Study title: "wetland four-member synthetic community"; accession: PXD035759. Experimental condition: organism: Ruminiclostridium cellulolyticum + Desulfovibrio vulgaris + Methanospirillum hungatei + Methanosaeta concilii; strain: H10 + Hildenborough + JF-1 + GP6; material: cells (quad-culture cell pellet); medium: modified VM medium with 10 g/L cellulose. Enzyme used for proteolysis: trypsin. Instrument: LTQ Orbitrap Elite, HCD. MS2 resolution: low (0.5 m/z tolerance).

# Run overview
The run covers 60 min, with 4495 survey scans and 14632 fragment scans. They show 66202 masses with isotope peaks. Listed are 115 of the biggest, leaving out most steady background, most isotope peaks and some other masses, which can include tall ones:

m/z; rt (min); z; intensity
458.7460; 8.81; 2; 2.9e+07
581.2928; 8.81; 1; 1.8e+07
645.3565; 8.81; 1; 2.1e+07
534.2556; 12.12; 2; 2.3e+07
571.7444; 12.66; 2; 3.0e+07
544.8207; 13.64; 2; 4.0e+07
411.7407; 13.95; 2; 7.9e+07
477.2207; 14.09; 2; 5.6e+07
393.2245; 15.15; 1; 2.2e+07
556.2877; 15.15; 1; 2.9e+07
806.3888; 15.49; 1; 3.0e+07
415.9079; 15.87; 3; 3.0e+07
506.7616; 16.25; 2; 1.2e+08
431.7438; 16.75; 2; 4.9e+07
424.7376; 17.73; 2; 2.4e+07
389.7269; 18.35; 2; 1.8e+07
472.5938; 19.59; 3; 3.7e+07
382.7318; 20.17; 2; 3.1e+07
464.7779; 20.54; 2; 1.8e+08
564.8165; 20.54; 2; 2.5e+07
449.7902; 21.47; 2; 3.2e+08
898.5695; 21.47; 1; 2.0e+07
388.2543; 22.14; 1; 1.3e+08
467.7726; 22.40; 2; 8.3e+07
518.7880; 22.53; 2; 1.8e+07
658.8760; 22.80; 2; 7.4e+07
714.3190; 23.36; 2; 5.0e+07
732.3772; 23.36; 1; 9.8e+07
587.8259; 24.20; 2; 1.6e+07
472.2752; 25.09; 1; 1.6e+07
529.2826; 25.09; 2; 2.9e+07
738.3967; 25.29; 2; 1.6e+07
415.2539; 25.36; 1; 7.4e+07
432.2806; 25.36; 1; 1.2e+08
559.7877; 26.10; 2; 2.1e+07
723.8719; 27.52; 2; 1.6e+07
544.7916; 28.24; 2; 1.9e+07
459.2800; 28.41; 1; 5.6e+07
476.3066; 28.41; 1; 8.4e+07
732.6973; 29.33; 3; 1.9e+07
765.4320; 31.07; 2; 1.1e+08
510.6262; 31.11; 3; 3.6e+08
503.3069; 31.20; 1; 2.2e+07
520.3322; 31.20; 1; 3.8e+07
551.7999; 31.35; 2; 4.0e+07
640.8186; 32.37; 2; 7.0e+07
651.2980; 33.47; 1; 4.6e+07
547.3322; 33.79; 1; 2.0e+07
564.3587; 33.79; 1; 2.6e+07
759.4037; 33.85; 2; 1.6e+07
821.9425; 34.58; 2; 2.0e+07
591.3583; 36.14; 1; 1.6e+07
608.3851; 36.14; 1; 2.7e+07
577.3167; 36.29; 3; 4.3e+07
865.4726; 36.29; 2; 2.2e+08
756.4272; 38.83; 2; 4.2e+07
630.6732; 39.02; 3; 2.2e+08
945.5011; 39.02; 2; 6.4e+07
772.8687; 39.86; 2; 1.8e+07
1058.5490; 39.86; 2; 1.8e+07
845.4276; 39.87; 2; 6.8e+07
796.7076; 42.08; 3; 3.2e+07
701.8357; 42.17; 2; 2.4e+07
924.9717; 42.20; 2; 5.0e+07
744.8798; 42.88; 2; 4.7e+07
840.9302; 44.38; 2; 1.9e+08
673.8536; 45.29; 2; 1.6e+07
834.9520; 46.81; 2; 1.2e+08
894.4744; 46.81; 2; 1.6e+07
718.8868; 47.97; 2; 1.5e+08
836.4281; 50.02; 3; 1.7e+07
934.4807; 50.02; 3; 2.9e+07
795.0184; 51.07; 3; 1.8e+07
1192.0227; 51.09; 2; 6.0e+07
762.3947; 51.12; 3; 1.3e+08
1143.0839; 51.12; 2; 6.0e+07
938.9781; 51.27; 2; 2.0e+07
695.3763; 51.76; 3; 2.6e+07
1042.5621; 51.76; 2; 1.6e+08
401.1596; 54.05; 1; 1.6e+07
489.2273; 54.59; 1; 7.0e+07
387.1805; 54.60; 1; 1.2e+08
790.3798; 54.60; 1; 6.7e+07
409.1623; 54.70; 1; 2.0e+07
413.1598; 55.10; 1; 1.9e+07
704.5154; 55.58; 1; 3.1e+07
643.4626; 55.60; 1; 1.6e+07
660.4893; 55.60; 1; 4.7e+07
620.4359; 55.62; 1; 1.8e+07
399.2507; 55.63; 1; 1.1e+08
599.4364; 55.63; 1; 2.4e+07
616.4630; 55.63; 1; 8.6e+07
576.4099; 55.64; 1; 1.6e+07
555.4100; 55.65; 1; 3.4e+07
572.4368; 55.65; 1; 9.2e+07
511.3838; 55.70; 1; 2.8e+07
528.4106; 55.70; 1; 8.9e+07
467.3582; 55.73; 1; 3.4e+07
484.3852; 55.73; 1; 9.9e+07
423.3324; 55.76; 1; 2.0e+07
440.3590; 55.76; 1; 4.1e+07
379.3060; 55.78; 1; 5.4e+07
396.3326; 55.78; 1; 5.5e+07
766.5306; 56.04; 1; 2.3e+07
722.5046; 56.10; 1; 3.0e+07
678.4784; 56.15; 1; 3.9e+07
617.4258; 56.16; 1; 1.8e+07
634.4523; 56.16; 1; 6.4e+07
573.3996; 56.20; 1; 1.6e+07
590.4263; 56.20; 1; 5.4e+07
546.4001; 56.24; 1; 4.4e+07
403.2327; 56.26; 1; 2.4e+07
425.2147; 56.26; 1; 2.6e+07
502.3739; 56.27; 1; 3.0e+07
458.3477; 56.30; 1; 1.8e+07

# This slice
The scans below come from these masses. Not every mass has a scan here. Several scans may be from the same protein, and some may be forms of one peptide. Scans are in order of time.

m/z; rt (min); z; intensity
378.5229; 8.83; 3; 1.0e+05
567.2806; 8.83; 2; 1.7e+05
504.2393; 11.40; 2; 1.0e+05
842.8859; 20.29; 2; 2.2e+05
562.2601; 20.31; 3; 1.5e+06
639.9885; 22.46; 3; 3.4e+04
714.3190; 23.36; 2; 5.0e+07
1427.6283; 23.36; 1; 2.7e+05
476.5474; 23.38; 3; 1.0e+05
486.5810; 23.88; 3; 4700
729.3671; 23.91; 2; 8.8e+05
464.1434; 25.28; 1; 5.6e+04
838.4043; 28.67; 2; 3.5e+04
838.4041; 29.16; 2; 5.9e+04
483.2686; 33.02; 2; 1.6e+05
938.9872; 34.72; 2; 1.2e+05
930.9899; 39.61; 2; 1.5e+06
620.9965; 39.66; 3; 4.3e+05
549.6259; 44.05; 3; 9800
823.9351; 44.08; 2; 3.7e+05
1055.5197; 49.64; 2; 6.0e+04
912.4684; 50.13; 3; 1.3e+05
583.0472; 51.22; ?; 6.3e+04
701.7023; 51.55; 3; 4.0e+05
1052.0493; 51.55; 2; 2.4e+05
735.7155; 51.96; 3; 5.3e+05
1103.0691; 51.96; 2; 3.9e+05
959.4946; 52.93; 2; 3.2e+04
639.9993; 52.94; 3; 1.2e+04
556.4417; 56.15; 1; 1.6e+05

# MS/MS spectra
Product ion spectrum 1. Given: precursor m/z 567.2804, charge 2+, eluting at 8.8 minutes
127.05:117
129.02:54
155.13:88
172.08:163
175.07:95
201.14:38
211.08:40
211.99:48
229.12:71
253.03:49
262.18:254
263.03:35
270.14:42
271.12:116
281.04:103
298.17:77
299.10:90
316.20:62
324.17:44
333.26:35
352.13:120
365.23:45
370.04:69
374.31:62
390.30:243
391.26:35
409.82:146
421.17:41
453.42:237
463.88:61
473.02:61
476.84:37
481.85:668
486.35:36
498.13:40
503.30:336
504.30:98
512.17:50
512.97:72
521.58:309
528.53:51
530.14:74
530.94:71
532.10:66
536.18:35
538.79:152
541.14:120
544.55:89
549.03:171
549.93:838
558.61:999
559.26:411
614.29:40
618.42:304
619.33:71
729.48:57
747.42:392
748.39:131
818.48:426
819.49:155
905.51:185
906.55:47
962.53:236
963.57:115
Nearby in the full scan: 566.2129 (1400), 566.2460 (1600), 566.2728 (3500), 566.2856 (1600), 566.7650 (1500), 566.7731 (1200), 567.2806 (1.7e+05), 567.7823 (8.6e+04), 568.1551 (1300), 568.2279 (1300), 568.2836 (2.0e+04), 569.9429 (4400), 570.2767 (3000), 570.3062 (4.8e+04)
Peaks accounted for: y1 +R = 175.07; y2 +S = 262.18; y3 +K = 390.30; y4 +I = 503.30; y5 +D = 618.42; y6 +E = 747.42; y6++ = 374.31; y7 +A = 818.48; y7++ = 409.82; y8 +S = 905.51; y8++ = 453.42; y9 +G = 962.53; y9++ = 481.85; y10++ +N = 538.79; b2 +GN = 172.08; b3 +G = 229.12; b4 +S = 316.20; y4-NH3 = 486.35; y6-H2O = 729.48; b2-NH3 = 155.13; b3-H2O = 211.08; b4-H2O = 298.17; b4-NH3 = 299.10; b6-H2O = 498.13; b7-NH3 = 614.29; a3 = 201.14; parent-H2O++ = 558.61; parent-NH3++ = 559.26; y3 iso1 = 391.26; y4 iso1 = 504.30; y5 iso1 = 619.33; y6 iso1 = 748.39; y7 iso1 = 819.49; y8 iso1 = 906.55; y9 iso1 = 963.57
Best hit: GNGSAEDIKSR 99%
From: Chaperonin GroEL (groEL, B8I5W0)

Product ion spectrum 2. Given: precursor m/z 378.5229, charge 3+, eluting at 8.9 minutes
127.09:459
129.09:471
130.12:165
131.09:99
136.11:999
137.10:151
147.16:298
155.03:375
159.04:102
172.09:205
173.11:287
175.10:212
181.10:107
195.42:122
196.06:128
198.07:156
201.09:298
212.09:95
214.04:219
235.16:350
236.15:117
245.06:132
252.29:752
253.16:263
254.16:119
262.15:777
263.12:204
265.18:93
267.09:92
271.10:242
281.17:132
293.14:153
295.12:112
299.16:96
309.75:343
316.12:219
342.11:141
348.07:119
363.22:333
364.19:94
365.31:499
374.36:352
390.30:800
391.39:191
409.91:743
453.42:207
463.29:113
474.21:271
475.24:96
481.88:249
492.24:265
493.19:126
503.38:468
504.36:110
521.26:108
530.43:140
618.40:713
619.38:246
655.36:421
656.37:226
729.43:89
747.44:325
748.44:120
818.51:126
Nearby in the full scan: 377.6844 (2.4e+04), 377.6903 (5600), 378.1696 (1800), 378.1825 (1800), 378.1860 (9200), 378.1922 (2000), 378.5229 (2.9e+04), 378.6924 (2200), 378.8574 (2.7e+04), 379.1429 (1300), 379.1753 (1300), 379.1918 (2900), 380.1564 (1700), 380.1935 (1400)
Same neutral mass as scan 1, at another charge and at about the same time. Shared peaks include that scan's y4, y5, y6, y6++, y7, y7++, y8++ and y9++.
Peaks accounted for: y1 +R = 175.10; y2 +S = 262.15; y3 +K = 390.30; y4 +I = 503.38; y4++ = 252.29; y5 +D = 618.40; y5++ = 309.75; y6 +E = 747.44; y6++ = 374.36; y7 +A = 818.51; y7++ = 409.91; y8++ +S = 453.42; y9++ +G = 481.88; b2 +GN = 172.09; b3-NH3 = 212.09; b4-NH3 = 299.16; a3 = 201.09; b4 or b7++ = 316.12; y3 iso1 = 391.39; y4 iso1 = 504.36; y5 iso1 = 619.38; y6 iso1 = 748.44
Best hit: GNGSAEDIKSR 99%
From: Chaperonin GroEL (groEL, B8I5W0)

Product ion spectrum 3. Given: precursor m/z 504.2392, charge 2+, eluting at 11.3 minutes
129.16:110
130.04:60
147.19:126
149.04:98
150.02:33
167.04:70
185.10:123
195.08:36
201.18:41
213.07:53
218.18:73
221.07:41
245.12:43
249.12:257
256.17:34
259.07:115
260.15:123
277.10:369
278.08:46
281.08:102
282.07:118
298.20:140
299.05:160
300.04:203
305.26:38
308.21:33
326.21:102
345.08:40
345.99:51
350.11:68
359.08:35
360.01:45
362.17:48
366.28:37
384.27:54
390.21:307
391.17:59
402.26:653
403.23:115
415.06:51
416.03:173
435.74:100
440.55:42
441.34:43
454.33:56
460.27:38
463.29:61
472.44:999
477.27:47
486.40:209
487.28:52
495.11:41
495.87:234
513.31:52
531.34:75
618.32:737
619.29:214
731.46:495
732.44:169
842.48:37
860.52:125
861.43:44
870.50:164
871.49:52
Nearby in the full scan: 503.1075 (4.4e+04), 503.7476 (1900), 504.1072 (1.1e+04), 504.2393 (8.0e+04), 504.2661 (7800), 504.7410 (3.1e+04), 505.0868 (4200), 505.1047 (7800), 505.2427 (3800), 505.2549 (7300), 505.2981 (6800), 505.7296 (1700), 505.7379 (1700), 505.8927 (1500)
Peaks accounted for: y1 +K = 147.19; y2 +A = 218.18; y3 +S = 305.26; y4 +P = 402.26; y5 +E = 531.34; y6 +S = 618.32; y7 +I = 731.46; y7++ = 366.28; y8 +E = 860.52; b2 +M[Oxidation]E = 277.10; b3 +I = 390.21; b4 +S = 477.27; b8 = 861.43; y1-H2O = 129.16; y2-NH3 = 201.18; y4-H2O = 384.27; y5-H2O = 513.31; y8-H2O = 842.48; b2-H2O = 259.07; a2 = 249.12; a3 = 362.17; b3 iso1 = 391.17; y4 iso1 = 403.23; y6 iso1 = 619.29; y7 iso1 = 732.44
Best hit: M[Oxidation]EISEPSAK 99%
From: Single-strand binding protein/Primosomal replication protein n (Ccel_1522, B8I248)

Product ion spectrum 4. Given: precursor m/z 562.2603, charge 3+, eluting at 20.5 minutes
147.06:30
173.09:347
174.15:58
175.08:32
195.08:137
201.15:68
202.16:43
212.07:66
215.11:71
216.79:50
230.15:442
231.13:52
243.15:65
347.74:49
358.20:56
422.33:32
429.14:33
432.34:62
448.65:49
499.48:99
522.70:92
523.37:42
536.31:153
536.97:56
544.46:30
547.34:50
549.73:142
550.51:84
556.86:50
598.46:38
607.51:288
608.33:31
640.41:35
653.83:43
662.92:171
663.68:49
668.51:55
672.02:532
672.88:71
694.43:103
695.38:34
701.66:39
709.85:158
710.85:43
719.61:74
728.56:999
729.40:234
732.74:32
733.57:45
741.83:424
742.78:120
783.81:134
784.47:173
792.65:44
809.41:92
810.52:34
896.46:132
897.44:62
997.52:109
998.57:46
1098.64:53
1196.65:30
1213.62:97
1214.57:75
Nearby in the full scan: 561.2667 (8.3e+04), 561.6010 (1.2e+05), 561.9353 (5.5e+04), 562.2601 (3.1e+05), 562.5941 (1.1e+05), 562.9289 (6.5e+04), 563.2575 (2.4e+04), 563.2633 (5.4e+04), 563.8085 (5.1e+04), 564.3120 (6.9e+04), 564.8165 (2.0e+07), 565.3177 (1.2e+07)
Peaks accounted for: y1 +K = 147.06; y3 +RE = 432.34; y3++ = 216.79; y4 +D = 547.34; y5 +F = 694.43; y5++ = 347.74; y6 +D = 809.41; y7 +S = 896.46; y8 +T = 997.52; y8++ = 499.48; y9 +T = 1098.64; y9++ = 549.73; y10 +D = 1213.62; y10++ = 607.51; y11++ +E = 672.02; y12++ +I = 728.56; y13++ +Q = 792.65; b2 +TQ = 230.15; y11-H2O++ = 662.92; b2-H2O = 212.07; y13-NH3++ or y13-H2O++ = 783.81; y5 iso1 = 695.38; y6 iso1 = 810.52; y7 iso1 = 897.44; y8 iso1 = 998.57; y10 iso1 = 1214.57
Best hit: TQIEDTTSDFDREK 99%
From: Chaperonin GroEL (groEL, B8I5W0)

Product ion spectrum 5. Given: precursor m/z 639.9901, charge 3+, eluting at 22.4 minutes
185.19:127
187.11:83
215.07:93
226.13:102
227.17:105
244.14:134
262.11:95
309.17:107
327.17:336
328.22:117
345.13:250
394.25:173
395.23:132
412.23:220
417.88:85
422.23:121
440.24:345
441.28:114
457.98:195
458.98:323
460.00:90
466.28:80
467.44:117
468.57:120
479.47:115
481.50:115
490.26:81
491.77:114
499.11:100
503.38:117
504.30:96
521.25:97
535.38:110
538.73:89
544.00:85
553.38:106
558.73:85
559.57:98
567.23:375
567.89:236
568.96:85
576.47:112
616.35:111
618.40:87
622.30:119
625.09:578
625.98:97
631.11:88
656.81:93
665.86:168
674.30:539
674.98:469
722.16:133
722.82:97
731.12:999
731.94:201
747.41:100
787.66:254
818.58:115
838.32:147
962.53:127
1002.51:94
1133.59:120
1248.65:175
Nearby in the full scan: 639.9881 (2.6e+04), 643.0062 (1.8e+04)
Against scan 2, this peptide measures about 784.40 Da heavier. The peaks in common include scan 2's y2, y4, y5, y6 and y7.
Peaks accounted for: y2 +SR = 262.11; y4 +IK = 503.38; y5 +D = 618.40; y6 +E = 747.41; y7 +A = 818.58; y9 +GS = 962.53; y10++ +N = 538.73; y11 +G = 1133.59; y11++ = 567.23; y12 +D = 1248.65; y12++ = 625.09; y13++ +V = 674.30; y14++ +I = 731.12; y15++ +I = 787.66; y16++ +T = 838.32; b2 +EN = 244.14; b3 +T = 345.13; b2-H2O = 226.13; b3-H2O = 327.17; b4-H2O = 440.24; b5-H2O = 553.38
Best hit: ENTIIVDGNGSAEDIKSR 99%
From: Chaperonin GroEL (groEL, B8I5W0)

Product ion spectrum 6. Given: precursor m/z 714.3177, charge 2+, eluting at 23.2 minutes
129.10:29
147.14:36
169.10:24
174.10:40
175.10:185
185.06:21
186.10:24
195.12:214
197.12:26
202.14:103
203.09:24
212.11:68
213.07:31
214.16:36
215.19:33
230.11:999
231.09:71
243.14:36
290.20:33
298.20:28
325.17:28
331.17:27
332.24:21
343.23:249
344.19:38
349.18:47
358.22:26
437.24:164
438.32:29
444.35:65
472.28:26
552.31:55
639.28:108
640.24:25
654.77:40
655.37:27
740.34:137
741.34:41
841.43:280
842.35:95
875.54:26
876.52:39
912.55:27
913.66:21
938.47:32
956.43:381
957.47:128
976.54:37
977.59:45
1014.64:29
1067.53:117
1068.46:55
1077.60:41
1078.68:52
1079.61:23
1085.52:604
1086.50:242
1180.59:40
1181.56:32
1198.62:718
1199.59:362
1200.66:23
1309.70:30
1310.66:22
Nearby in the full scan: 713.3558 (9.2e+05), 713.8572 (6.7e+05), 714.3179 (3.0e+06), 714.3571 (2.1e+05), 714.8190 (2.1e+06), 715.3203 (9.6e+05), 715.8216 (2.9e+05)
Compared with scan 4, the neutral mass is about 257.14 Da lighter. The peaks in common include that scan's b2. Shifted by that mass: scan 4's y3 to 175.10 (y1 here), y4 to 290.20 (y2 here), y5 to 437.24 (y3 here), y6 to 552.31 (y4 here), y7 to 639.28 (y5 here).
Peaks accounted for: y1 +R = 175.10; y2 +D = 290.20; y3 +F = 437.24; y4 +D = 552.31; y5 +S = 639.28; y6 +T = 740.34; y7 +T = 841.43; y8 +D = 956.43; y9 +E = 1085.52; y10 +I = 1198.62; b2 +TQ = 230.11; b3 +I = 343.23; b4 +E = 472.28; b8 = 876.52; y8-H2O = 938.47; y9-H2O = 1067.53; y10-H2O = 1180.59; b2-H2O = 212.11; b3-H2O = 325.17; a2 = 202.14; a4 = 444.35; y3 iso1 = 438.32; y5 iso1 = 640.24; y6 iso1 = 741.34; y7 iso1 = 842.35; y8 iso1 = 957.47; y9 iso1 = 1086.50; y10 iso1 = 1199.59
Best hit: TQIEDTTSDFDR 99%
From: Chaperonin GroEL (groEL, B8I5W0)

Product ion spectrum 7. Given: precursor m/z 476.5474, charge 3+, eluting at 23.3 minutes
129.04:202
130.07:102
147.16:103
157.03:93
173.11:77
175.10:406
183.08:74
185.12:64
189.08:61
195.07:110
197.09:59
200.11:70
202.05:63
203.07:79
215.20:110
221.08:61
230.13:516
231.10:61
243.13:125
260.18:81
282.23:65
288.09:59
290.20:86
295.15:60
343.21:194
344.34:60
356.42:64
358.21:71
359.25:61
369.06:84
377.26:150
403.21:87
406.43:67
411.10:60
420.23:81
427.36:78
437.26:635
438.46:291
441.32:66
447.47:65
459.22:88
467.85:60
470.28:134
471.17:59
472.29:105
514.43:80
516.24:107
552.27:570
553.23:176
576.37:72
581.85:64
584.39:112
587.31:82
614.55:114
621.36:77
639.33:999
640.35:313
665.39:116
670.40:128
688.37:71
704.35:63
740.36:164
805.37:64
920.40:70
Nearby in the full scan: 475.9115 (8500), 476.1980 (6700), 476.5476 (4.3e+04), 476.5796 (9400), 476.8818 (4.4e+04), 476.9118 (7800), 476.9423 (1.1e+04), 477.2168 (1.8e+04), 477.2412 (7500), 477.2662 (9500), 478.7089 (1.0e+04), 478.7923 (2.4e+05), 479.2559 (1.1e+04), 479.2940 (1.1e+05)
The same neutral mass as scan 6, in a different charge state and at about the same time. The peaks in common include that scan's b3, b4, y1, y2, y3, y4, y5 and y6.
Peaks accounted for: y1 +R = 175.10; y2 +D = 290.20; y3 +F = 437.26; y4 +D = 552.27; y5 +S = 639.33; y6 +T = 740.36; b2 +TQ = 230.13; b3 +I = 343.21; b4 +E = 472.29; b5 +D = 587.31; b6 +T = 688.37; y3-NH3 = 420.23; y5-H2O = 621.36; a2 = 202.05; y4 iso1 = 553.23; y5 iso1 = 640.35
Best hit: TQIEDTTSDFDR 99%
From: Chaperonin GroEL (groEL, B8I5W0)

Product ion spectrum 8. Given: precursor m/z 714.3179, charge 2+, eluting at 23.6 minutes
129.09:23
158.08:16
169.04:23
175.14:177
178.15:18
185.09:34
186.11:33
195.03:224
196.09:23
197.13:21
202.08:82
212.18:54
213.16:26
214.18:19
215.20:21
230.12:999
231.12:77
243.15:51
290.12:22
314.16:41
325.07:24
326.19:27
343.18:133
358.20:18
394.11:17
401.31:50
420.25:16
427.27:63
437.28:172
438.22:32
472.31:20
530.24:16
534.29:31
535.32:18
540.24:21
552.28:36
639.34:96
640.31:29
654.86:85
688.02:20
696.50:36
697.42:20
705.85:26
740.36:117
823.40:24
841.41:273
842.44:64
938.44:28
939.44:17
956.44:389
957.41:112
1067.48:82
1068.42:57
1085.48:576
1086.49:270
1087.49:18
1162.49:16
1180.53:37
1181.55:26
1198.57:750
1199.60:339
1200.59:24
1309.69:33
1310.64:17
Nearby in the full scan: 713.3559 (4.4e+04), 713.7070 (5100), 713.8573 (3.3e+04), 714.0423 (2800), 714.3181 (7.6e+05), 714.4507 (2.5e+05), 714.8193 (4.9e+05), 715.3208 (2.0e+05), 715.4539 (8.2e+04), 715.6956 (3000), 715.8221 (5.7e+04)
The same precursor as scan 6 and at about the same time. Recurring here: that scan's y3, y4, y5, y6, y7, y8, y9 and y10.
Peaks accounted for: y1 +R = 175.14; y2 +D = 290.12; y3 +F = 437.28; y4 +D = 552.28; y5 +S = 639.34; y6 +T = 740.36; y7 +T = 841.41; y8 +D = 956.44; y9 +E = 1085.48; y10 +I = 1198.57; b2 +TQ = 230.12; b3 +I = 343.18; b4 +E = 472.31; y3-NH3 = 420.25; y7-H2O = 823.40; y8-H2O = 938.44; y9-H2O = 1067.48; y10-H2O = 1180.53; y11-NH3 = 1309.69; y11-H2O++ = 654.86; b2-H2O = 212.18; b3-H2O = 325.07; b3-NH3 = 326.19; a2 = 202.08; y3 iso1 = 438.22; y5 iso1 = 640.31; y7 iso1 = 842.44; y8 iso1 = 957.41; y9 iso1 = 1086.49; y10 iso1 = 1199.60; y11-NH3 iso1 = 1310.64
Best hit: TQIEDTTSDFDR 99%
From: Chaperonin GroEL (groEL, B8I5W0)

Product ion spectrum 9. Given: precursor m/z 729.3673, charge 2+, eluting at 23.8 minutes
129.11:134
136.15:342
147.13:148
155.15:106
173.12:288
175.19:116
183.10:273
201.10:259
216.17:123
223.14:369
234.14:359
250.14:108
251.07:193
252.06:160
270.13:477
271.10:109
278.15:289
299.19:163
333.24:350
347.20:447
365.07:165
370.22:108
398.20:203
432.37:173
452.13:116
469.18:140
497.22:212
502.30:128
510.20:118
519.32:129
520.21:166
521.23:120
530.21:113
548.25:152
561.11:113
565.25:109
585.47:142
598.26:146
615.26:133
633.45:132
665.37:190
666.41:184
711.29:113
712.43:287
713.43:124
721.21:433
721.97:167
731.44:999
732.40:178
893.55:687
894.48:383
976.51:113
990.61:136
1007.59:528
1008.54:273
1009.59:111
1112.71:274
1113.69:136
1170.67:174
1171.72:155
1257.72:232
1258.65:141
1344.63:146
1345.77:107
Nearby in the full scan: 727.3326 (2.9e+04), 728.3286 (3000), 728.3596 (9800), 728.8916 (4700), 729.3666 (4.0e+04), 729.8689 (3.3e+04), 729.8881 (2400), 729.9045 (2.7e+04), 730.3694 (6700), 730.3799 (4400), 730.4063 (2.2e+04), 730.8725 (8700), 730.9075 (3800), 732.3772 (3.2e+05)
Peaks accounted for: y1 +K = 147.13; y2 +S = 234.14; y3 +V = 333.24; y4 +V = 432.37; y5 +S = 519.32; y6 +N = 633.45; y8 +YP = 893.55; y9 +N = 1007.59; y10 +Y = 1170.67; y11 +S = 1257.72; y12 +S = 1344.63; b2 +LS = 201.10; b5 +SYN = 565.25; y1-H2O = 129.11; y2-H2O = 216.17; y5-NH3 = 502.30; y7-H2O = 712.43; b2-H2O = 183.10; b3-H2O = 270.13; b5-NH3 = 548.25; b6-NH3 = 711.29; a2 = 173.12; parent-NH3++ = 721.21; Imm-Y = 136.15; y8 iso1 = 894.48; y9 iso1 = 1008.54; y10 iso1 = 1171.72; y11 iso1 = 1258.65; y12 iso1 = 1345.77
Best hit: LSSYNYPNSVVSK 99%
From: Sulfatase (Ccel_3207, B8I0U1)

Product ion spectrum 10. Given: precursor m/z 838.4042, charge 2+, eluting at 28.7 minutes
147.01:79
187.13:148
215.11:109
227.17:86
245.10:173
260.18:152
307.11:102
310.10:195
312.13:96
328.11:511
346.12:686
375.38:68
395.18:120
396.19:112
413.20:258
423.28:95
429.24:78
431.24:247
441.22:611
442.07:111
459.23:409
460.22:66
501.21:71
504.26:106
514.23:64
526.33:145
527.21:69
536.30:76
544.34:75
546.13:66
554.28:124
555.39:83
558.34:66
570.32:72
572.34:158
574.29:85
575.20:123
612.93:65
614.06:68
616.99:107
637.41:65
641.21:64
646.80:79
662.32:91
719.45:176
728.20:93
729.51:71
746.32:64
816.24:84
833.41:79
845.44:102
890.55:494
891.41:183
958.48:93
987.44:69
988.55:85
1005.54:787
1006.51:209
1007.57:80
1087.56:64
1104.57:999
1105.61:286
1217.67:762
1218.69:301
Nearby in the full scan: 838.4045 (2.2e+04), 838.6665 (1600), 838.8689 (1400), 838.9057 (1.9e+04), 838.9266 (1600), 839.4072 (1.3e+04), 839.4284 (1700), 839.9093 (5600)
Peaks accounted for: y1 +K = 147.01; y2 +I = 260.18; y3 +D = 375.38; y4 +E = 504.26; y5 +A = 575.20; y6 +S = 662.32; y7 +G = 719.45; y8 +N = 833.41; y9 +G = 890.55; y10 +D = 1005.54; y11 +V = 1104.57; y12 +I = 1217.67; b2 +EN[Deamidated] = 245.10; b3 +T = 346.12; b4 +I = 459.23; b5 +I = 572.34; y5-NH3 = 558.34; y10-H2O = 987.44; y10-NH3 = 988.55; y11-NH3 = 1087.56; b2-H2O = 227.17; b3-H2O = 328.11; b4-H2O = 441.22; b5-H2O = 554.28; a4 = 431.24; a5 = 544.34; b4-H2O iso1 = 442.07; b4 iso1 = 460.22; y9 iso1 = 891.41; y10 iso1 = 1006.51; y11 iso1 = 1105.61; y12 iso1 = 1218.69
Best hit: EN[Deamidated]TIIVDGNGSAEDIK 98%
From: Chaperonin GroEL (groEL, B8I5W0)

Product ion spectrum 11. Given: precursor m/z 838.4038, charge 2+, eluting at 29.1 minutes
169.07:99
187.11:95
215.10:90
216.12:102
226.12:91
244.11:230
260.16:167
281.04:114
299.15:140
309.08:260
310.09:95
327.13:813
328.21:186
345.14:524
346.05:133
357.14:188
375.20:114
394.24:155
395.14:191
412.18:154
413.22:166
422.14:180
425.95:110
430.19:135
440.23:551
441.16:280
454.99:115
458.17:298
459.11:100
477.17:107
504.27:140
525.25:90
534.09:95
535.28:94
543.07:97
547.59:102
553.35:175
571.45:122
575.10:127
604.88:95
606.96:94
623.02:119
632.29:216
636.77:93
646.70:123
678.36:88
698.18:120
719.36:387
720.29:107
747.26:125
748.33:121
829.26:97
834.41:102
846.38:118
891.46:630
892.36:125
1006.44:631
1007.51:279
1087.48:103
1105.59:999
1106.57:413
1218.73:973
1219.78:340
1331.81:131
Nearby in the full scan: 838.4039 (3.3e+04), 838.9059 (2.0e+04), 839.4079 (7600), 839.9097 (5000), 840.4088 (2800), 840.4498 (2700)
The same precursor as scan 10 and at about the same time. A modification may sit on another residue here, which would move the fragments between the two sites. Recurring here: that scan's y2, y3, y4 and y7.
Peaks accounted for: y2 +IK = 260.16; y3 +D = 375.20; y4 +E = 504.27; y7 +GSA = 719.36; y8 +N[Deamidated] = 834.41; y9 +G = 891.46; y10 +D = 1006.44; y11 +V = 1105.59; y12 +I = 1218.73; y13 +I = 1331.81; b2 +EN = 244.11; b3 +T = 345.14; b4 +I = 458.17; b5 +I = 571.45; y11-H2O = 1087.48; b2-H2O = 226.12; b3-H2O = 327.13; b4-H2O = 440.23; b5-H2O = 553.35; a2 = 216.12; a4 = 430.19; parent-H2O++ = 829.26; b4 iso1 = 459.11; y7 iso1 = 720.29; y9 iso1 = 892.36; y10 iso1 = 1007.51; y11 iso1 = 1106.57; y12 iso1 = 1219.78
Best hit: ENTIIVDGN[Deamidated]GSAEDIK 98%
From: Chaperonin GroEL (groEL, B8I5W0)

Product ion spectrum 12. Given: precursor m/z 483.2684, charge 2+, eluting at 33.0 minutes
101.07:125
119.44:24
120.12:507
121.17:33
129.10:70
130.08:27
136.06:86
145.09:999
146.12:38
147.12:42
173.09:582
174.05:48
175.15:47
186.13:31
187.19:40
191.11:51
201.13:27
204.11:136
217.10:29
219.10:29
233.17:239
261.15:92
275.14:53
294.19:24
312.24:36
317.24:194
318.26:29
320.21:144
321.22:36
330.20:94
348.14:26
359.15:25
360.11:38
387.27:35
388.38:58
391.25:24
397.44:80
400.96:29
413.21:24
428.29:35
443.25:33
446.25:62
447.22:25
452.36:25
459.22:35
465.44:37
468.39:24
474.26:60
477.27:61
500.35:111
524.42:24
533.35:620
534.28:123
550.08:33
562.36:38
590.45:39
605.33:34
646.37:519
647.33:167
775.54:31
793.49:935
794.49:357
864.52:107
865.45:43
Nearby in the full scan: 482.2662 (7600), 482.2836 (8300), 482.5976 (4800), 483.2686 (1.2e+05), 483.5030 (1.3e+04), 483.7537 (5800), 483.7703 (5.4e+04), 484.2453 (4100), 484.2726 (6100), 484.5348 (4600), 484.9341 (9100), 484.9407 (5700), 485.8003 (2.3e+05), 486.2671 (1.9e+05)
Peaks accounted for: y1 +K = 147.12; y2 +G = 204.11; y3 +L = 317.24; y4 +E = 446.25; y5 +S = 533.35; y6 +L = 646.37; y7 +F = 793.49; y7++ = 397.44; y8 +A = 864.52; b2 +TA = 173.09; b3 +F = 320.21; y1-H2O = 129.10; y2-H2O = 186.13; y2-NH3 = 187.19; y4-H2O = 428.29; y7-H2O = 775.54; a2 = 145.09; Imm-F = 120.12; y4 iso1 = 447.22; y5 iso1 = 534.28; y6 iso1 = 647.33; y7 iso1 = 794.49; y8 iso1 = 865.45
Best hit: TAFLSELGK 99%
From: Pyridinium-3,5-bisthiocarboxylic acid mononucleotide nickel insertion protein (larC, B8I4P2)

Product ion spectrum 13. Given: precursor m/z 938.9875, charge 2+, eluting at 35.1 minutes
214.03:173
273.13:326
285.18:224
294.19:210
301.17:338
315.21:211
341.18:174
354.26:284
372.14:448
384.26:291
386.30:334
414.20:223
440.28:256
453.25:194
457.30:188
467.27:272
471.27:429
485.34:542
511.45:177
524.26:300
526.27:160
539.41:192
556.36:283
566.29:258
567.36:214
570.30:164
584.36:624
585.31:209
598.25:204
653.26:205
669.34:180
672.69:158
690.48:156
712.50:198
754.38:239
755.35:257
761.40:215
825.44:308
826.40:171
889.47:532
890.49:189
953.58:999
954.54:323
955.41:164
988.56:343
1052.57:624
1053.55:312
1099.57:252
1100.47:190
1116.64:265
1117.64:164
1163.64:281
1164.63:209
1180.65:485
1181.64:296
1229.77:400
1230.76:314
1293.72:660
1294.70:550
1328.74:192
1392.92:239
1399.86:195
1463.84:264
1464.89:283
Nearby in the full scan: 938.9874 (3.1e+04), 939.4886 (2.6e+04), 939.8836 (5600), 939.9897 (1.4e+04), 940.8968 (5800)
Peaks accounted for: y2 +M[Oxidation]K = 294.19; y4 +TE = 524.26; y5 +E = 653.26; y6 +T = 754.38; y7 +A = 825.44; y9 +GA = 953.58; y10 +V = 1052.57; y11 +Q = 1180.65; y12 +I = 1293.72; y13 +V = 1392.92; y14 +A = 1463.84; b4 = 315.21; b5 +V = 414.20; b6 +A = 485.34; b7 +V = 584.36; b6-H2O = 467.27; a5 = 386.30; a6 = 457.30; a7 = 556.36; b7 iso1 = 585.31; y7 iso1 = 826.40; y9 iso1 = 954.54; y10 iso1 = 1053.55; y11 iso1 = 1181.64; y12 iso1 = 1294.70; y14 iso1 = 1464.89
Best hit: LSGGVAVIQVGAATETEM[Oxidation]K 99%
From: Chaperonin GroEL (groEL, B8I5W0)

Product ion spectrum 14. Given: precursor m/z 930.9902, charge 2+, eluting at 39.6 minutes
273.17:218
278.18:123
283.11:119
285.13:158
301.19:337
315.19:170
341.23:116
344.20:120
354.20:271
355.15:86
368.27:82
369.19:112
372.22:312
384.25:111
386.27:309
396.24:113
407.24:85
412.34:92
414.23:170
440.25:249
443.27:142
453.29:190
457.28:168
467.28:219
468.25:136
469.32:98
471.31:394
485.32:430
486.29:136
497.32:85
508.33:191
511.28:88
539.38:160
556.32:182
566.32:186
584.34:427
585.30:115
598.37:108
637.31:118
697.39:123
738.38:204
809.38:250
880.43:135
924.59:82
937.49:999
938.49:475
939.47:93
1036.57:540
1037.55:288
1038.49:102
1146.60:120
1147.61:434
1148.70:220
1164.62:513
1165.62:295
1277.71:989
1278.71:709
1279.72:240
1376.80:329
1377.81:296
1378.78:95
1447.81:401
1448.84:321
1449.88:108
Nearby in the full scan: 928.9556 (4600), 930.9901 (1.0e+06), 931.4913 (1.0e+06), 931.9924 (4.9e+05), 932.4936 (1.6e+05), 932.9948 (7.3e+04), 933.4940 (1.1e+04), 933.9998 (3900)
Against scan 13, this peptide measures about 15.99 Da lighter. The peaks in common include scan 13's b4, b5, b6 and b7. Shifted by that mass: that scan's y2 to 278.18, y4 to 508.33, y5 to 637.31, y6 to 738.38, y7 to 809.38.
Peaks accounted for: y2 +MK = 278.18; y3 +E = 407.24; y4 +T = 508.33; y5 +E = 637.31; y6 +T = 738.38; y7 +A = 809.38; y8 +A = 880.43; y9 +G = 937.49; y10 +V = 1036.57; y11 +Q = 1164.62; y12 +I = 1277.71; y13 +V = 1376.80; y14 +A = 1447.81; b4 = 315.19; b5 +V = 414.23; b6 +A = 485.32; b7 +V = 584.34; b8 +I = 697.39; b10 +QV = 924.59; y11-H2O = 1146.60; y11-NH3 = 1147.61; b5-H2O = 396.24; b6-H2O = 467.28; b7-H2O = 566.32; a5 = 386.27; a6 = 457.28; a7 = 556.32; b6 iso1 = 486.29; b7 iso1 = 585.30; y9 iso1 = 938.49; y10 iso1 = 1037.55; y11-NH3 iso1 = 1148.70; y11 iso1 = 1165.62; y12 iso1 = 1278.71; y13 iso1 = 1377.81; y14 iso1 = 1448.84
Best hit: LSGGVAVIQVGAATETEMK 99%
From: Chaperonin GroEL (groEL, B8I5W0)

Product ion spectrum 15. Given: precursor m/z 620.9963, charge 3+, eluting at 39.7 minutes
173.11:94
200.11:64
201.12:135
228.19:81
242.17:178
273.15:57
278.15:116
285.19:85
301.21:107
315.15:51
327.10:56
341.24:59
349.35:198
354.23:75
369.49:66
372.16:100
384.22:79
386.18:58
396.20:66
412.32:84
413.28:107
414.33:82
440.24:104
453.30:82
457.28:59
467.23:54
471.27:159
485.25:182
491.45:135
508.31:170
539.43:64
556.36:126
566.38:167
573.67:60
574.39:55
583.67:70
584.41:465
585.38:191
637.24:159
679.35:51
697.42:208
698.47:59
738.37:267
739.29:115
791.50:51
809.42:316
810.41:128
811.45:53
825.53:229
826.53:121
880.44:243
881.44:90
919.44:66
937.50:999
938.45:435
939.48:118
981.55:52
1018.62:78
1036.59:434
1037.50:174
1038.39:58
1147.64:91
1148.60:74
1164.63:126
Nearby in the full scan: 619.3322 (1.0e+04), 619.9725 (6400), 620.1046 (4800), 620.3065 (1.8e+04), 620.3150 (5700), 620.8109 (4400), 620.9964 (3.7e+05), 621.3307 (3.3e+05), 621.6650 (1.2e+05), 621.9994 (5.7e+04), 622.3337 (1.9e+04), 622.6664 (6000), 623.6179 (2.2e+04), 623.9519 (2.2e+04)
The same neutral mass as scan 14, in a different charge state and at about the same time. Recurring here: that scan's y4, y5, y6, y7, y8, y9, y10 and y11.
Peaks accounted for: y2 +MK = 278.15; y4 +TE = 508.31; y5 +E = 637.24; y6 +T = 738.37; y7 +A = 809.42; y8 +A = 880.44; y9 +G = 937.50; y10 +V = 1036.59; y11 +Q = 1164.63; b2 +LS = 201.12; b4 +GG = 315.15; b6 +VA = 485.25; b7 +V = 584.41; b8 +I = 697.42; b8++ = 349.35; b9 +Q = 825.53; b9++ = 413.28; b11 +VG = 981.55; b11++ = 491.45; y7-H2O = 791.50; y9-H2O = 919.44; y10-H2O = 1018.62; b6-H2O = 467.23; b7-H2O = 566.38; a2 = 173.11; a6 = 457.28; a7 = 556.36; b7 iso1 = 585.38; b8 iso1 = 698.47; y6 iso1 = 739.29; y7 iso1 = 810.41; b9 iso1 = 826.53; y8 iso1 = 881.44; y9 iso1 = 938.45; y10 iso1 = 1037.50
Best hit: LSGGVAVIQVGAATETEMK 99%
From: Chaperonin GroEL (groEL, B8I5W0)

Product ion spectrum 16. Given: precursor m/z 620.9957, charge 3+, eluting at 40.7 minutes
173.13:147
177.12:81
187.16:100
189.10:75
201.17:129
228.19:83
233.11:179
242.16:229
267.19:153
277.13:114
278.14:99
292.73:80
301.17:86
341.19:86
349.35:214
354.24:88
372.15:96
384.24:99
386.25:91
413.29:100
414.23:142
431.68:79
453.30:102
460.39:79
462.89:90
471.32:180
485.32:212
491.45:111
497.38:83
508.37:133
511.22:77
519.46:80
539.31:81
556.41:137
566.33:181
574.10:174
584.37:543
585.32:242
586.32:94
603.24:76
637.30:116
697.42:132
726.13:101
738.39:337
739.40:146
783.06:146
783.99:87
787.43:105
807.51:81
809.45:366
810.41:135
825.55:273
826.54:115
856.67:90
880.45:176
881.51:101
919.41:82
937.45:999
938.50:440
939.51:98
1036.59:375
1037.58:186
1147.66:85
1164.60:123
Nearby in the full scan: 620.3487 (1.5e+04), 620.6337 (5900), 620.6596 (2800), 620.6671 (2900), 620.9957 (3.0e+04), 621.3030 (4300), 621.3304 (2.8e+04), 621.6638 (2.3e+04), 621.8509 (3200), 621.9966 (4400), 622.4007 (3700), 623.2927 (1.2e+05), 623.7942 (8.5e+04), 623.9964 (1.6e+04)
Same neutral mass as scan 14, at another charge. Shared peaks include that scan's y4, y5, y6, y7, y8, y9, y10 and y11.
Peaks accounted for: y4 = 508.37; y5 +E = 637.30; y6 +T = 738.39; y7 +A = 809.45; y8 +A = 880.45; y9 +G = 937.45; y10 +V = 1036.59; y11 +Q = 1164.60; b2 +LS = 201.17; b5 +GGV = 414.23; b6 +A = 485.32; b7 +V = 584.37; b8 +I = 697.42; b9 +Q = 825.55; b9++ = 413.29; b10++ +V = 462.89; b11++ +G = 491.45; y8-H2O++ = 431.68; y9-H2O++ = 460.39; b7-H2O = 566.33; b9-H2O = 807.51; a2 = 173.13; a5 = 386.25; a7 = 556.41; b7 iso1 = 585.32; y6 iso1 = 739.40; y7 iso1 = 810.41; b9 iso1 = 826.54; y8 iso1 = 881.51; y9 iso1 = 938.50; y10 iso1 = 1037.58
Best hit: LSGGVAVIQVGAATETEMK 99%
From: Chaperonin GroEL (groEL, B8I5W0)

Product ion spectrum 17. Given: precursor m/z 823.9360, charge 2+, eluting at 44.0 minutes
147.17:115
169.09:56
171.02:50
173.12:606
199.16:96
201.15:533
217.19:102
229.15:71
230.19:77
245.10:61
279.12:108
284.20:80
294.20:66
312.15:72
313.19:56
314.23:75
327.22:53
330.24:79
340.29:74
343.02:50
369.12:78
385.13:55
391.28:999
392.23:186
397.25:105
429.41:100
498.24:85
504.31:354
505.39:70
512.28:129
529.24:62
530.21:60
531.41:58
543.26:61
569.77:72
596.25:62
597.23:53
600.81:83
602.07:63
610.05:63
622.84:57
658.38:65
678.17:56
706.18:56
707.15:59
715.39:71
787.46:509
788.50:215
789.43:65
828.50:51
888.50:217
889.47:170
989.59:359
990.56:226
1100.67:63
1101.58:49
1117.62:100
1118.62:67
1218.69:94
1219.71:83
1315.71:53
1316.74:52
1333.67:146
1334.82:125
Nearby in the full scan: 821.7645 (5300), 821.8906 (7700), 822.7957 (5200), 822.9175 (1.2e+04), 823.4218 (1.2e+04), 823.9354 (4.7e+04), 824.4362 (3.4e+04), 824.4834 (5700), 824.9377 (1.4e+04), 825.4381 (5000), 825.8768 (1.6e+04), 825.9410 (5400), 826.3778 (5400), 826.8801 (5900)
Peaks accounted for: y1 +K = 147.17; y2 +F = 294.20; y3 +P = 391.28; y4 +I = 504.31; y7 +PAD = 787.46; y8 +T = 888.50; y9 +T = 989.59; y10 +Q = 1117.62; y11 +T = 1218.69; y11++ = 610.05; y12 +D = 1333.67; b2 +SL = 201.15; b3 +L = 314.23; b4 +D = 429.41; b6 +TQ = 658.38; y10-NH3 = 1100.67; y11-H2O++ = 600.81; y12-H2O = 1315.71; b5-H2O = 512.28; a2 = 173.12; y3 iso1 = 392.23; y4 iso1 = 505.39; y7 iso1 = 788.50; y9 iso1 = 990.56; y10-NH3 iso1 = 1101.58; y10 iso1 = 1118.62; y11 iso1 = 1219.71; y12 iso1 = 1334.82
Best hit: SLLDTQTTPADIPFK 99%
From: Sulfatase (Ccel_3207, B8I0U1)

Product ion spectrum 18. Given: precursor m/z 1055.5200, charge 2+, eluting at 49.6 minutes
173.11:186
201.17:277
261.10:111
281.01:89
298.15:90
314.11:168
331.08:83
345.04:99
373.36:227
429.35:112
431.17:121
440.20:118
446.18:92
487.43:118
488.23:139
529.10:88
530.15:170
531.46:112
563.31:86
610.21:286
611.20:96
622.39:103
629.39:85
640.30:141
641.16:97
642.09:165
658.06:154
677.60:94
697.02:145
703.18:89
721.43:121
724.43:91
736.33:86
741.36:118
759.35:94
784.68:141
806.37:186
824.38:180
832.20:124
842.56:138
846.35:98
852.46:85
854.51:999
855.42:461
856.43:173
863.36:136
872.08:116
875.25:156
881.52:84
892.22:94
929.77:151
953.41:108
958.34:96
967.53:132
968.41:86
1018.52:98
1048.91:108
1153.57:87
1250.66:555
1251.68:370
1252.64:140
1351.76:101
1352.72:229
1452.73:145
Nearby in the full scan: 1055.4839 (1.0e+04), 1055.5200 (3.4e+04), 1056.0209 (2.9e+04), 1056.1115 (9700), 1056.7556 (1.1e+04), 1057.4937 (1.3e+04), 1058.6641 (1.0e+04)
Relative to scan 17, this peptide measures about 463.17 Da heavier. The peaks in common include scan 17's b2, b3 and b4. Shifted by that mass: that scan's y1 to 610.21 (y6 here), y3 to 854.51 (y8 here), y4 to 967.53 (y9 here), y7 to 1250.66 (y12 here), y8 to 1351.76 (y13 here).
Peaks accounted for: y2 +FD = 281.01; y6 = 610.21; y8 +PF = 854.51; y9 +I = 967.53; y11 +AD = 1153.57; y12 +P = 1250.66; y13 +T = 1351.76; y14 +T = 1452.73; b2 +SL = 201.17; b3 +L = 314.11; b4 +D = 429.35; b5 +T = 530.15; b7 +QT = 759.35; b17++ = 872.08; b6-H2O = 640.30; b7-H2O = 741.36; a2 = 173.11; y6 iso1 = 611.20; y8 iso1 = 855.42; y9 iso1 = 968.41; y12 iso1 = 1251.68
Best hit: SLLDTQTTPADIPFKGGSFD 99%
From: Sulfatase (Ccel_3207, B8I0U1)

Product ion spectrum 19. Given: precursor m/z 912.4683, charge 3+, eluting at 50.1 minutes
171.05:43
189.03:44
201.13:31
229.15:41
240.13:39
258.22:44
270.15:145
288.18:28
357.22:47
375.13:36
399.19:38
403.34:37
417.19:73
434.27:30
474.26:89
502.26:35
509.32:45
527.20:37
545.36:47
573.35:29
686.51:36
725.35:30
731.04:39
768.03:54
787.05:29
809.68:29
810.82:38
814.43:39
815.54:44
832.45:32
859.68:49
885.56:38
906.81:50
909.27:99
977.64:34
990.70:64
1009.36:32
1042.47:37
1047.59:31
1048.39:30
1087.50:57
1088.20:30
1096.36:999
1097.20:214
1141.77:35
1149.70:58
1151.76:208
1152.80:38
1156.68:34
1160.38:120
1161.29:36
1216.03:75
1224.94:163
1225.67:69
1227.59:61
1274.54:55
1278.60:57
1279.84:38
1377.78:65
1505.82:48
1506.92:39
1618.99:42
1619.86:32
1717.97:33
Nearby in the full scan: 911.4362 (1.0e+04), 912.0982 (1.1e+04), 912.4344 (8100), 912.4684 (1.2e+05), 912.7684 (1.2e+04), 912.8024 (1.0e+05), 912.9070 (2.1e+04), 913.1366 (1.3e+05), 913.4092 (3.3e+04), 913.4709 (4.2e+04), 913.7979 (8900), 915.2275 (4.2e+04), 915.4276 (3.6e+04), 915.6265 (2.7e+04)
Peaks accounted for: y3 +KQK = 403.34; y4 +V = 502.26; y10 = 1149.70; y11 +E = 1278.60; y12 +V = 1377.78; y13 +Q = 1505.82; y14 +I = 1618.99; y15 +V = 1717.97; y15++ = 859.68; y16++ +V = 909.27; y18++ +NY = 1047.59; y19++ +P = 1096.36; y20++ +Q = 1160.38; y21++ +E = 1224.94; y22++ +V = 1274.54; b2 +ST = 189.03; b3 +V = 288.18; b4 +E = 417.19; b5 +Q = 545.36; y2-NH3 = 258.22; b2-H2O = 171.05; b3-H2O = 270.15; b4-H2O = 399.19; y13 iso1 = 1506.92; y14 iso1 = 1619.86
Best hit: STVEQPNYVVIQVESMDSNIVKQK 99%
From: Sulfatase (Ccel_3207, B8I0U1)

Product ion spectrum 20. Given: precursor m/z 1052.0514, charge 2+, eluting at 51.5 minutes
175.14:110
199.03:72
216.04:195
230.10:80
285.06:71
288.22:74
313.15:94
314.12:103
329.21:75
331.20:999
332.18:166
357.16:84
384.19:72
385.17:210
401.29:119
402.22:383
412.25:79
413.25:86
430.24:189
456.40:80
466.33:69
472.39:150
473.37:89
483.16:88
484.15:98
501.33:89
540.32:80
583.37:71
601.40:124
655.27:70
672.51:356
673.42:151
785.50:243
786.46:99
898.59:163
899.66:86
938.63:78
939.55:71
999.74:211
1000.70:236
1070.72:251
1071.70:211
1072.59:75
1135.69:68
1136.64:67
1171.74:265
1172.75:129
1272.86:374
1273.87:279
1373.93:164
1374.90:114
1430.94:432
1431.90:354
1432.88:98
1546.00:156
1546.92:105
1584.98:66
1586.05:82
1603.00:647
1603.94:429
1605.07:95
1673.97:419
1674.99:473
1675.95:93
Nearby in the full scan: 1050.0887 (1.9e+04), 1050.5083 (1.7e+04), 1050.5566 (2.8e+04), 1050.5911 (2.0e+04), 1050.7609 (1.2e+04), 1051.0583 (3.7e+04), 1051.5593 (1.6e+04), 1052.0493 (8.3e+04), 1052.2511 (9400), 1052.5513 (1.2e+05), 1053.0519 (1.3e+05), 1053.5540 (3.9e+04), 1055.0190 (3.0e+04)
Peaks accounted for: y1 +R = 175.14; y2 +I = 288.22; y3 +I = 401.29; y4 +A = 472.39; y5 +Q[Deamidated] = 601.40; y6 +A = 672.51; y7 +L = 785.50; y8 +L = 898.59; y9 +T = 999.74; y10 +A = 1070.72; y11 +T = 1171.74; y12 +T = 1272.86; y13 +T = 1373.93; y14 +G = 1430.94; y15 +D = 1546.00; y16 +G = 1603.00; y17 +A = 1673.97; b3 +TND = 331.20; b4 +V = 430.24; b5 +A = 501.33; b7 +GD = 673.42; y5-H2O = 583.37; y16-H2O = 1584.98; b2-NH3 = 199.03; b3-H2O = 313.15; b3-NH3 = 314.12; b4-H2O = 412.25; b4-NH3 = 413.25; b6-H2O = 540.32; b7-H2O = 655.27; a4 = 402.22; y7 iso1 = 786.46; y8 iso1 = 899.66; y10 iso1 = 1071.70; y11 iso1 = 1172.75; y12 iso1 = 1273.87; y13 iso1 = 1374.90; y14 iso1 = 1431.90; y15 iso1 = 1546.92; y16 iso1 = 1603.94
Best hit: TNDVAGDGTTTATLLAQ[Deamidated]AIIR 95%
From: Chaperonin GroEL (groEL, B8I5W0)

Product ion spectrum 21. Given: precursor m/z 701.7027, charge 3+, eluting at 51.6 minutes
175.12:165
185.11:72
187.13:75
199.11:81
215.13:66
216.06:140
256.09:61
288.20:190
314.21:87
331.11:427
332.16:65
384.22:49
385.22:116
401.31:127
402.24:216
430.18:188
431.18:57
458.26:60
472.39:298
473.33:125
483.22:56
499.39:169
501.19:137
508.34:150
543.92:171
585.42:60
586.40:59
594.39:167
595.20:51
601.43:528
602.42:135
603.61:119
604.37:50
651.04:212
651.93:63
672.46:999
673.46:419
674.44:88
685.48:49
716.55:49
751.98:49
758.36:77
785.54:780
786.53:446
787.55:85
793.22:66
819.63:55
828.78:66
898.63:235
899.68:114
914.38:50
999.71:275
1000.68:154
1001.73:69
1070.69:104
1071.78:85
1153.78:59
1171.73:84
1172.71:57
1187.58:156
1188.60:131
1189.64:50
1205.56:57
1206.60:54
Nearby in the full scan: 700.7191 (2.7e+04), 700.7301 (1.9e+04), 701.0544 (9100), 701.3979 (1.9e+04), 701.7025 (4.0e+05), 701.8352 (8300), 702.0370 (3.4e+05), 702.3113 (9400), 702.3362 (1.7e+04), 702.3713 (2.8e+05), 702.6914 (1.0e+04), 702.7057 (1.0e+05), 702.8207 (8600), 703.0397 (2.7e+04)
The same neutral mass as scan 20, in a different charge state and at about the same time. Shared peaks include scan 20's y4, y5, y6, y7, y8, y9, y10 and y11.
Peaks accounted for: y1 +R = 175.12; y2 +I = 288.20; y3 +I = 401.31; y4 +A = 472.39; y5 +Q[Deamidated] = 601.43; y6 +A = 672.46; y7 +L = 785.54; y8 +L = 898.63; y9 +T = 999.71; y10 +A = 1070.69; y11 +T = 1171.73; b2 +TN = 216.06; b3 +D = 331.11; b4 +V = 430.18; b5 +A = 501.19; b13 = 1205.56; b16++ +LLA = 751.98; y11-H2O = 1153.78; b2-NH3 = 199.11; b3-NH3 = 314.21; b5-H2O = 483.22; b10-H2O = 914.38; b11-H2O++ = 508.34; b12-H2O++ = 543.92; b13-H2O = 1187.58; b13-H2O++ = 594.39; b14-H2O++ = 651.04; a4 = 402.24; b4 iso1 = 431.18; y4 iso1 = 473.33; y5 iso1 = 602.42; y6 iso1 = 673.46; y7 iso1 = 786.53; y8 iso1 = 899.68; y9 iso1 = 1000.68; y10 iso1 = 1071.78; y11 iso1 = 1172.71; b13-H2O iso1 = 1188.60; b13 iso1 = 1206.60
Best hit: TNDVAGDGTTTATLLAQ[Deamidated]AIIR 95%
From: Chaperonin GroEL (groEL, B8I5W0)

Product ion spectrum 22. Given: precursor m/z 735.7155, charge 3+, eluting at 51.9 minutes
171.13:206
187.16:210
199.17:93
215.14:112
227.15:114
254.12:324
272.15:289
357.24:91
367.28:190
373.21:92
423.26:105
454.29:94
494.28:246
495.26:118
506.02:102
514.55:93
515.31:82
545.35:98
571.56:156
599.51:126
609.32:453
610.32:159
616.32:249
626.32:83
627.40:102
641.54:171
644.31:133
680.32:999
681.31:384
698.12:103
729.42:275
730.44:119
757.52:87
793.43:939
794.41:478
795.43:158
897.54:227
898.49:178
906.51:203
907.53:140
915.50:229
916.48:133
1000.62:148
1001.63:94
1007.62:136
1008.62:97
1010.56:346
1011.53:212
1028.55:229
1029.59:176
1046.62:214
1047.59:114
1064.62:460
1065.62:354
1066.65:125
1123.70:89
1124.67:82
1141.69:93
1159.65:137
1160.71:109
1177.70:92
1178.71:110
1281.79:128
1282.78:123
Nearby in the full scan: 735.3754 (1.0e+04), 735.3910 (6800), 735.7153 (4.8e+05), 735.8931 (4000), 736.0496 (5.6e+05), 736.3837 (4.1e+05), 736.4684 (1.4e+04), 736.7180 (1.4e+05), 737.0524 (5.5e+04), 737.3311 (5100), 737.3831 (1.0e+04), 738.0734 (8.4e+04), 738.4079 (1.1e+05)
Peaks accounted for: y3 +M[Oxidation]EK = 423.26; y4 +A = 494.28; y5 +D = 609.32; y6 +A = 680.32; y7 +I = 793.43; y8 +L = 906.51; y9 +T = 1007.62; y10 +G = 1064.62; y11 +I = 1177.70; b2 +VA = 171.13; b3 +T = 272.15; b9 = 915.50; b10 +L = 1028.55; b11 +I = 1141.69; b11++ = 571.56; y11-H2O = 1159.65; b3-H2O = 254.12; b4-H2O = 367.28; b5-H2O = 454.29; b9-H2O = 897.54; b10-H2O = 1010.56; b10-H2O++ = 506.02; b13-H2O++ = 641.54; b14-H2O++ = 698.12; y5 iso1 = 610.32; y6 iso1 = 681.31; y7 iso1 = 794.41; y8 iso1 = 907.53; b9 iso1 = 916.48; y9 iso1 = 1008.62; b10-H2O iso1 = 1011.53; b10 iso1 = 1029.59; y10 iso1 = 1065.62; y11-H2O iso1 = 1160.71
Best hit: VATISANEELIGTLIADAM[Oxidation]EK 99%
From: Chaperonin GroEL (groEL, B8I5W0)

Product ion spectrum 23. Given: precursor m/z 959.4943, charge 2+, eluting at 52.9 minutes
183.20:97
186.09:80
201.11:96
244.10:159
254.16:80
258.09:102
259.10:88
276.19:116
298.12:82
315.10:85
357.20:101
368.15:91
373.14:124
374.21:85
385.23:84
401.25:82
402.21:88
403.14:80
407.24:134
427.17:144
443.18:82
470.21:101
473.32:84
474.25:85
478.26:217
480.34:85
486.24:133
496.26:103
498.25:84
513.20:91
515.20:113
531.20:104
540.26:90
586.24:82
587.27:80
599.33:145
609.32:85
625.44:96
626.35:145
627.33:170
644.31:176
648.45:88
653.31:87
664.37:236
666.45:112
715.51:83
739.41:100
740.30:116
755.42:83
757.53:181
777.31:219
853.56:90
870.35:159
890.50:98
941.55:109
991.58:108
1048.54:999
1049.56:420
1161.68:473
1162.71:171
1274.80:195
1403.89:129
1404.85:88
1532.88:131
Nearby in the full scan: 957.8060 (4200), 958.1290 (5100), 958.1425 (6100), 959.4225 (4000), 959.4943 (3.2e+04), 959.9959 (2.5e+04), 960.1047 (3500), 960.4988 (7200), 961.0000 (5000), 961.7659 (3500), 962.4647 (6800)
Peaks accounted for: y2 +EK = 276.19; y3 +M = 407.24; y4 +A = 478.26; y6 +AD = 664.37; y7 +I = 777.31; y8 +L = 890.50; y9 +T = 991.58; y9++ = 496.26; y10 +G = 1048.54; y11 +I = 1161.68; y12 +L = 1274.80; y13 +E = 1403.89; y14 +E = 1532.88; b2 +IS = 201.11; b5 +ANE = 515.20; b6 +E = 644.31; b7 +L = 757.53; b8 +I = 870.35; b2-H2O = 183.20; b3-H2O = 254.16; b4-H2O = 368.15; b5-NH3 = 498.25; b6-H2O = 626.35; b6-NH3 = 627.33; b7-H2O = 739.41; b7-NH3 = 740.30; b8-NH3 = 853.56; a3 = 244.10; y10 iso1 = 1049.56; y11 iso1 = 1162.71; y13 iso1 = 1404.85
Best hit: ISANEELIGTLIADAMEK 99%
From: Chaperonin GroEL (groEL, B8I5W0)

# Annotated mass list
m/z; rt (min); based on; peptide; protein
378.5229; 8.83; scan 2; GNGSAEDIKSR; groEL
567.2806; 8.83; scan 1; GNGSAEDIKSR; groEL
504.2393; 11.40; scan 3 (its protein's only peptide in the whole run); M[Oxidation]EISEPSAK; Single-strand binding protein/Primosomal replication protein n (B8I248) (rests on one peptide)
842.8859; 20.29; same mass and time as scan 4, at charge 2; TQIEDTTSDFDREK; groEL
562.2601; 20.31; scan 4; TQIEDTTSDFDREK; groEL
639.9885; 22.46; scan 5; ENTIIVDGNGSAEDIKSR; groEL
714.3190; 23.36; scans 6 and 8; TQIEDTTSDFDR; groEL
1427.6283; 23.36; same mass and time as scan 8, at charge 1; TQIEDTTSDFDR; groEL
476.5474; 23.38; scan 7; TQIEDTTSDFDR; groEL
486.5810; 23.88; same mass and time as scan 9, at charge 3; LSSYNYPNSVVSK; Sulfatase (B8I0U1)
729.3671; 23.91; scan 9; LSSYNYPNSVVSK; Sulfatase (B8I0U1)
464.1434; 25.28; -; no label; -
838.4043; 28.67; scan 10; EN[Deamidated]TIIVDGNGSAEDIK; groEL
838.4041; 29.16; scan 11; ENTIIVDGN[Deamidated]GSAEDIK; groEL
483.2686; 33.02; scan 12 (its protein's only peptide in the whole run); TAFLSELGK; larC (rests on one peptide)
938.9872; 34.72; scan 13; LSGGVAVIQVGAATETEM[Oxidation]K; groEL
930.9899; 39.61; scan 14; LSGGVAVIQVGAATETEMK; groEL
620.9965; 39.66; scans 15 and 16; LSGGVAVIQVGAATETEMK; groEL
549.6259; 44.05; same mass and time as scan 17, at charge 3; SLLDTQTTPADIPFK; Sulfatase (B8I0U1)
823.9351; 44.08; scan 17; SLLDTQTTPADIPFK; Sulfatase (B8I0U1)
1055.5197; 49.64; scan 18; SLLDTQTTPADIPFKGGSFD; Sulfatase (B8I0U1)
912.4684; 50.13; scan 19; STVEQPNYVVIQVESMDSNIVKQK; Sulfatase (B8I0U1)
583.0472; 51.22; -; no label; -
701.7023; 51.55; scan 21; TNDVAGDGTTTATLLAQ[Deamidated]AIIR; groEL
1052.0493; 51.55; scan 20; TNDVAGDGTTTATLLAQ[Deamidated]AIIR; groEL
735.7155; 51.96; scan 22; VATISANEELIGTLIADAM[Oxidation]EK; groEL
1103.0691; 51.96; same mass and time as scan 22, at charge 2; VATISANEELIGTLIADAM[Oxidation]EK; groEL
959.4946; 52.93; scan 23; ISANEELIGTLIADAMEK; groEL
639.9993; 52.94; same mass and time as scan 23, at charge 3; ISANEELIGTLIADAMEK; groEL
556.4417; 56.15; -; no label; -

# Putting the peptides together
- Scans 1, 2, 4, 5, 6, 7, 8, 10, 11, 13, 14, 15, 16, 20, 21, 22 and 23: 9 peptides of Chaperonin GroEL (groEL, B8I5W0). These scans cover residues 80-100, 146-166, 326-343, 349-362 and 370-388 of its 543 residues.
- Scans 9, 17, 18 and 19: 4 peptides of Sulfatase (Ccel_3207, B8I0U1). These scans cover residues 245-268, 322-334 and 539-558 of its 595 residues.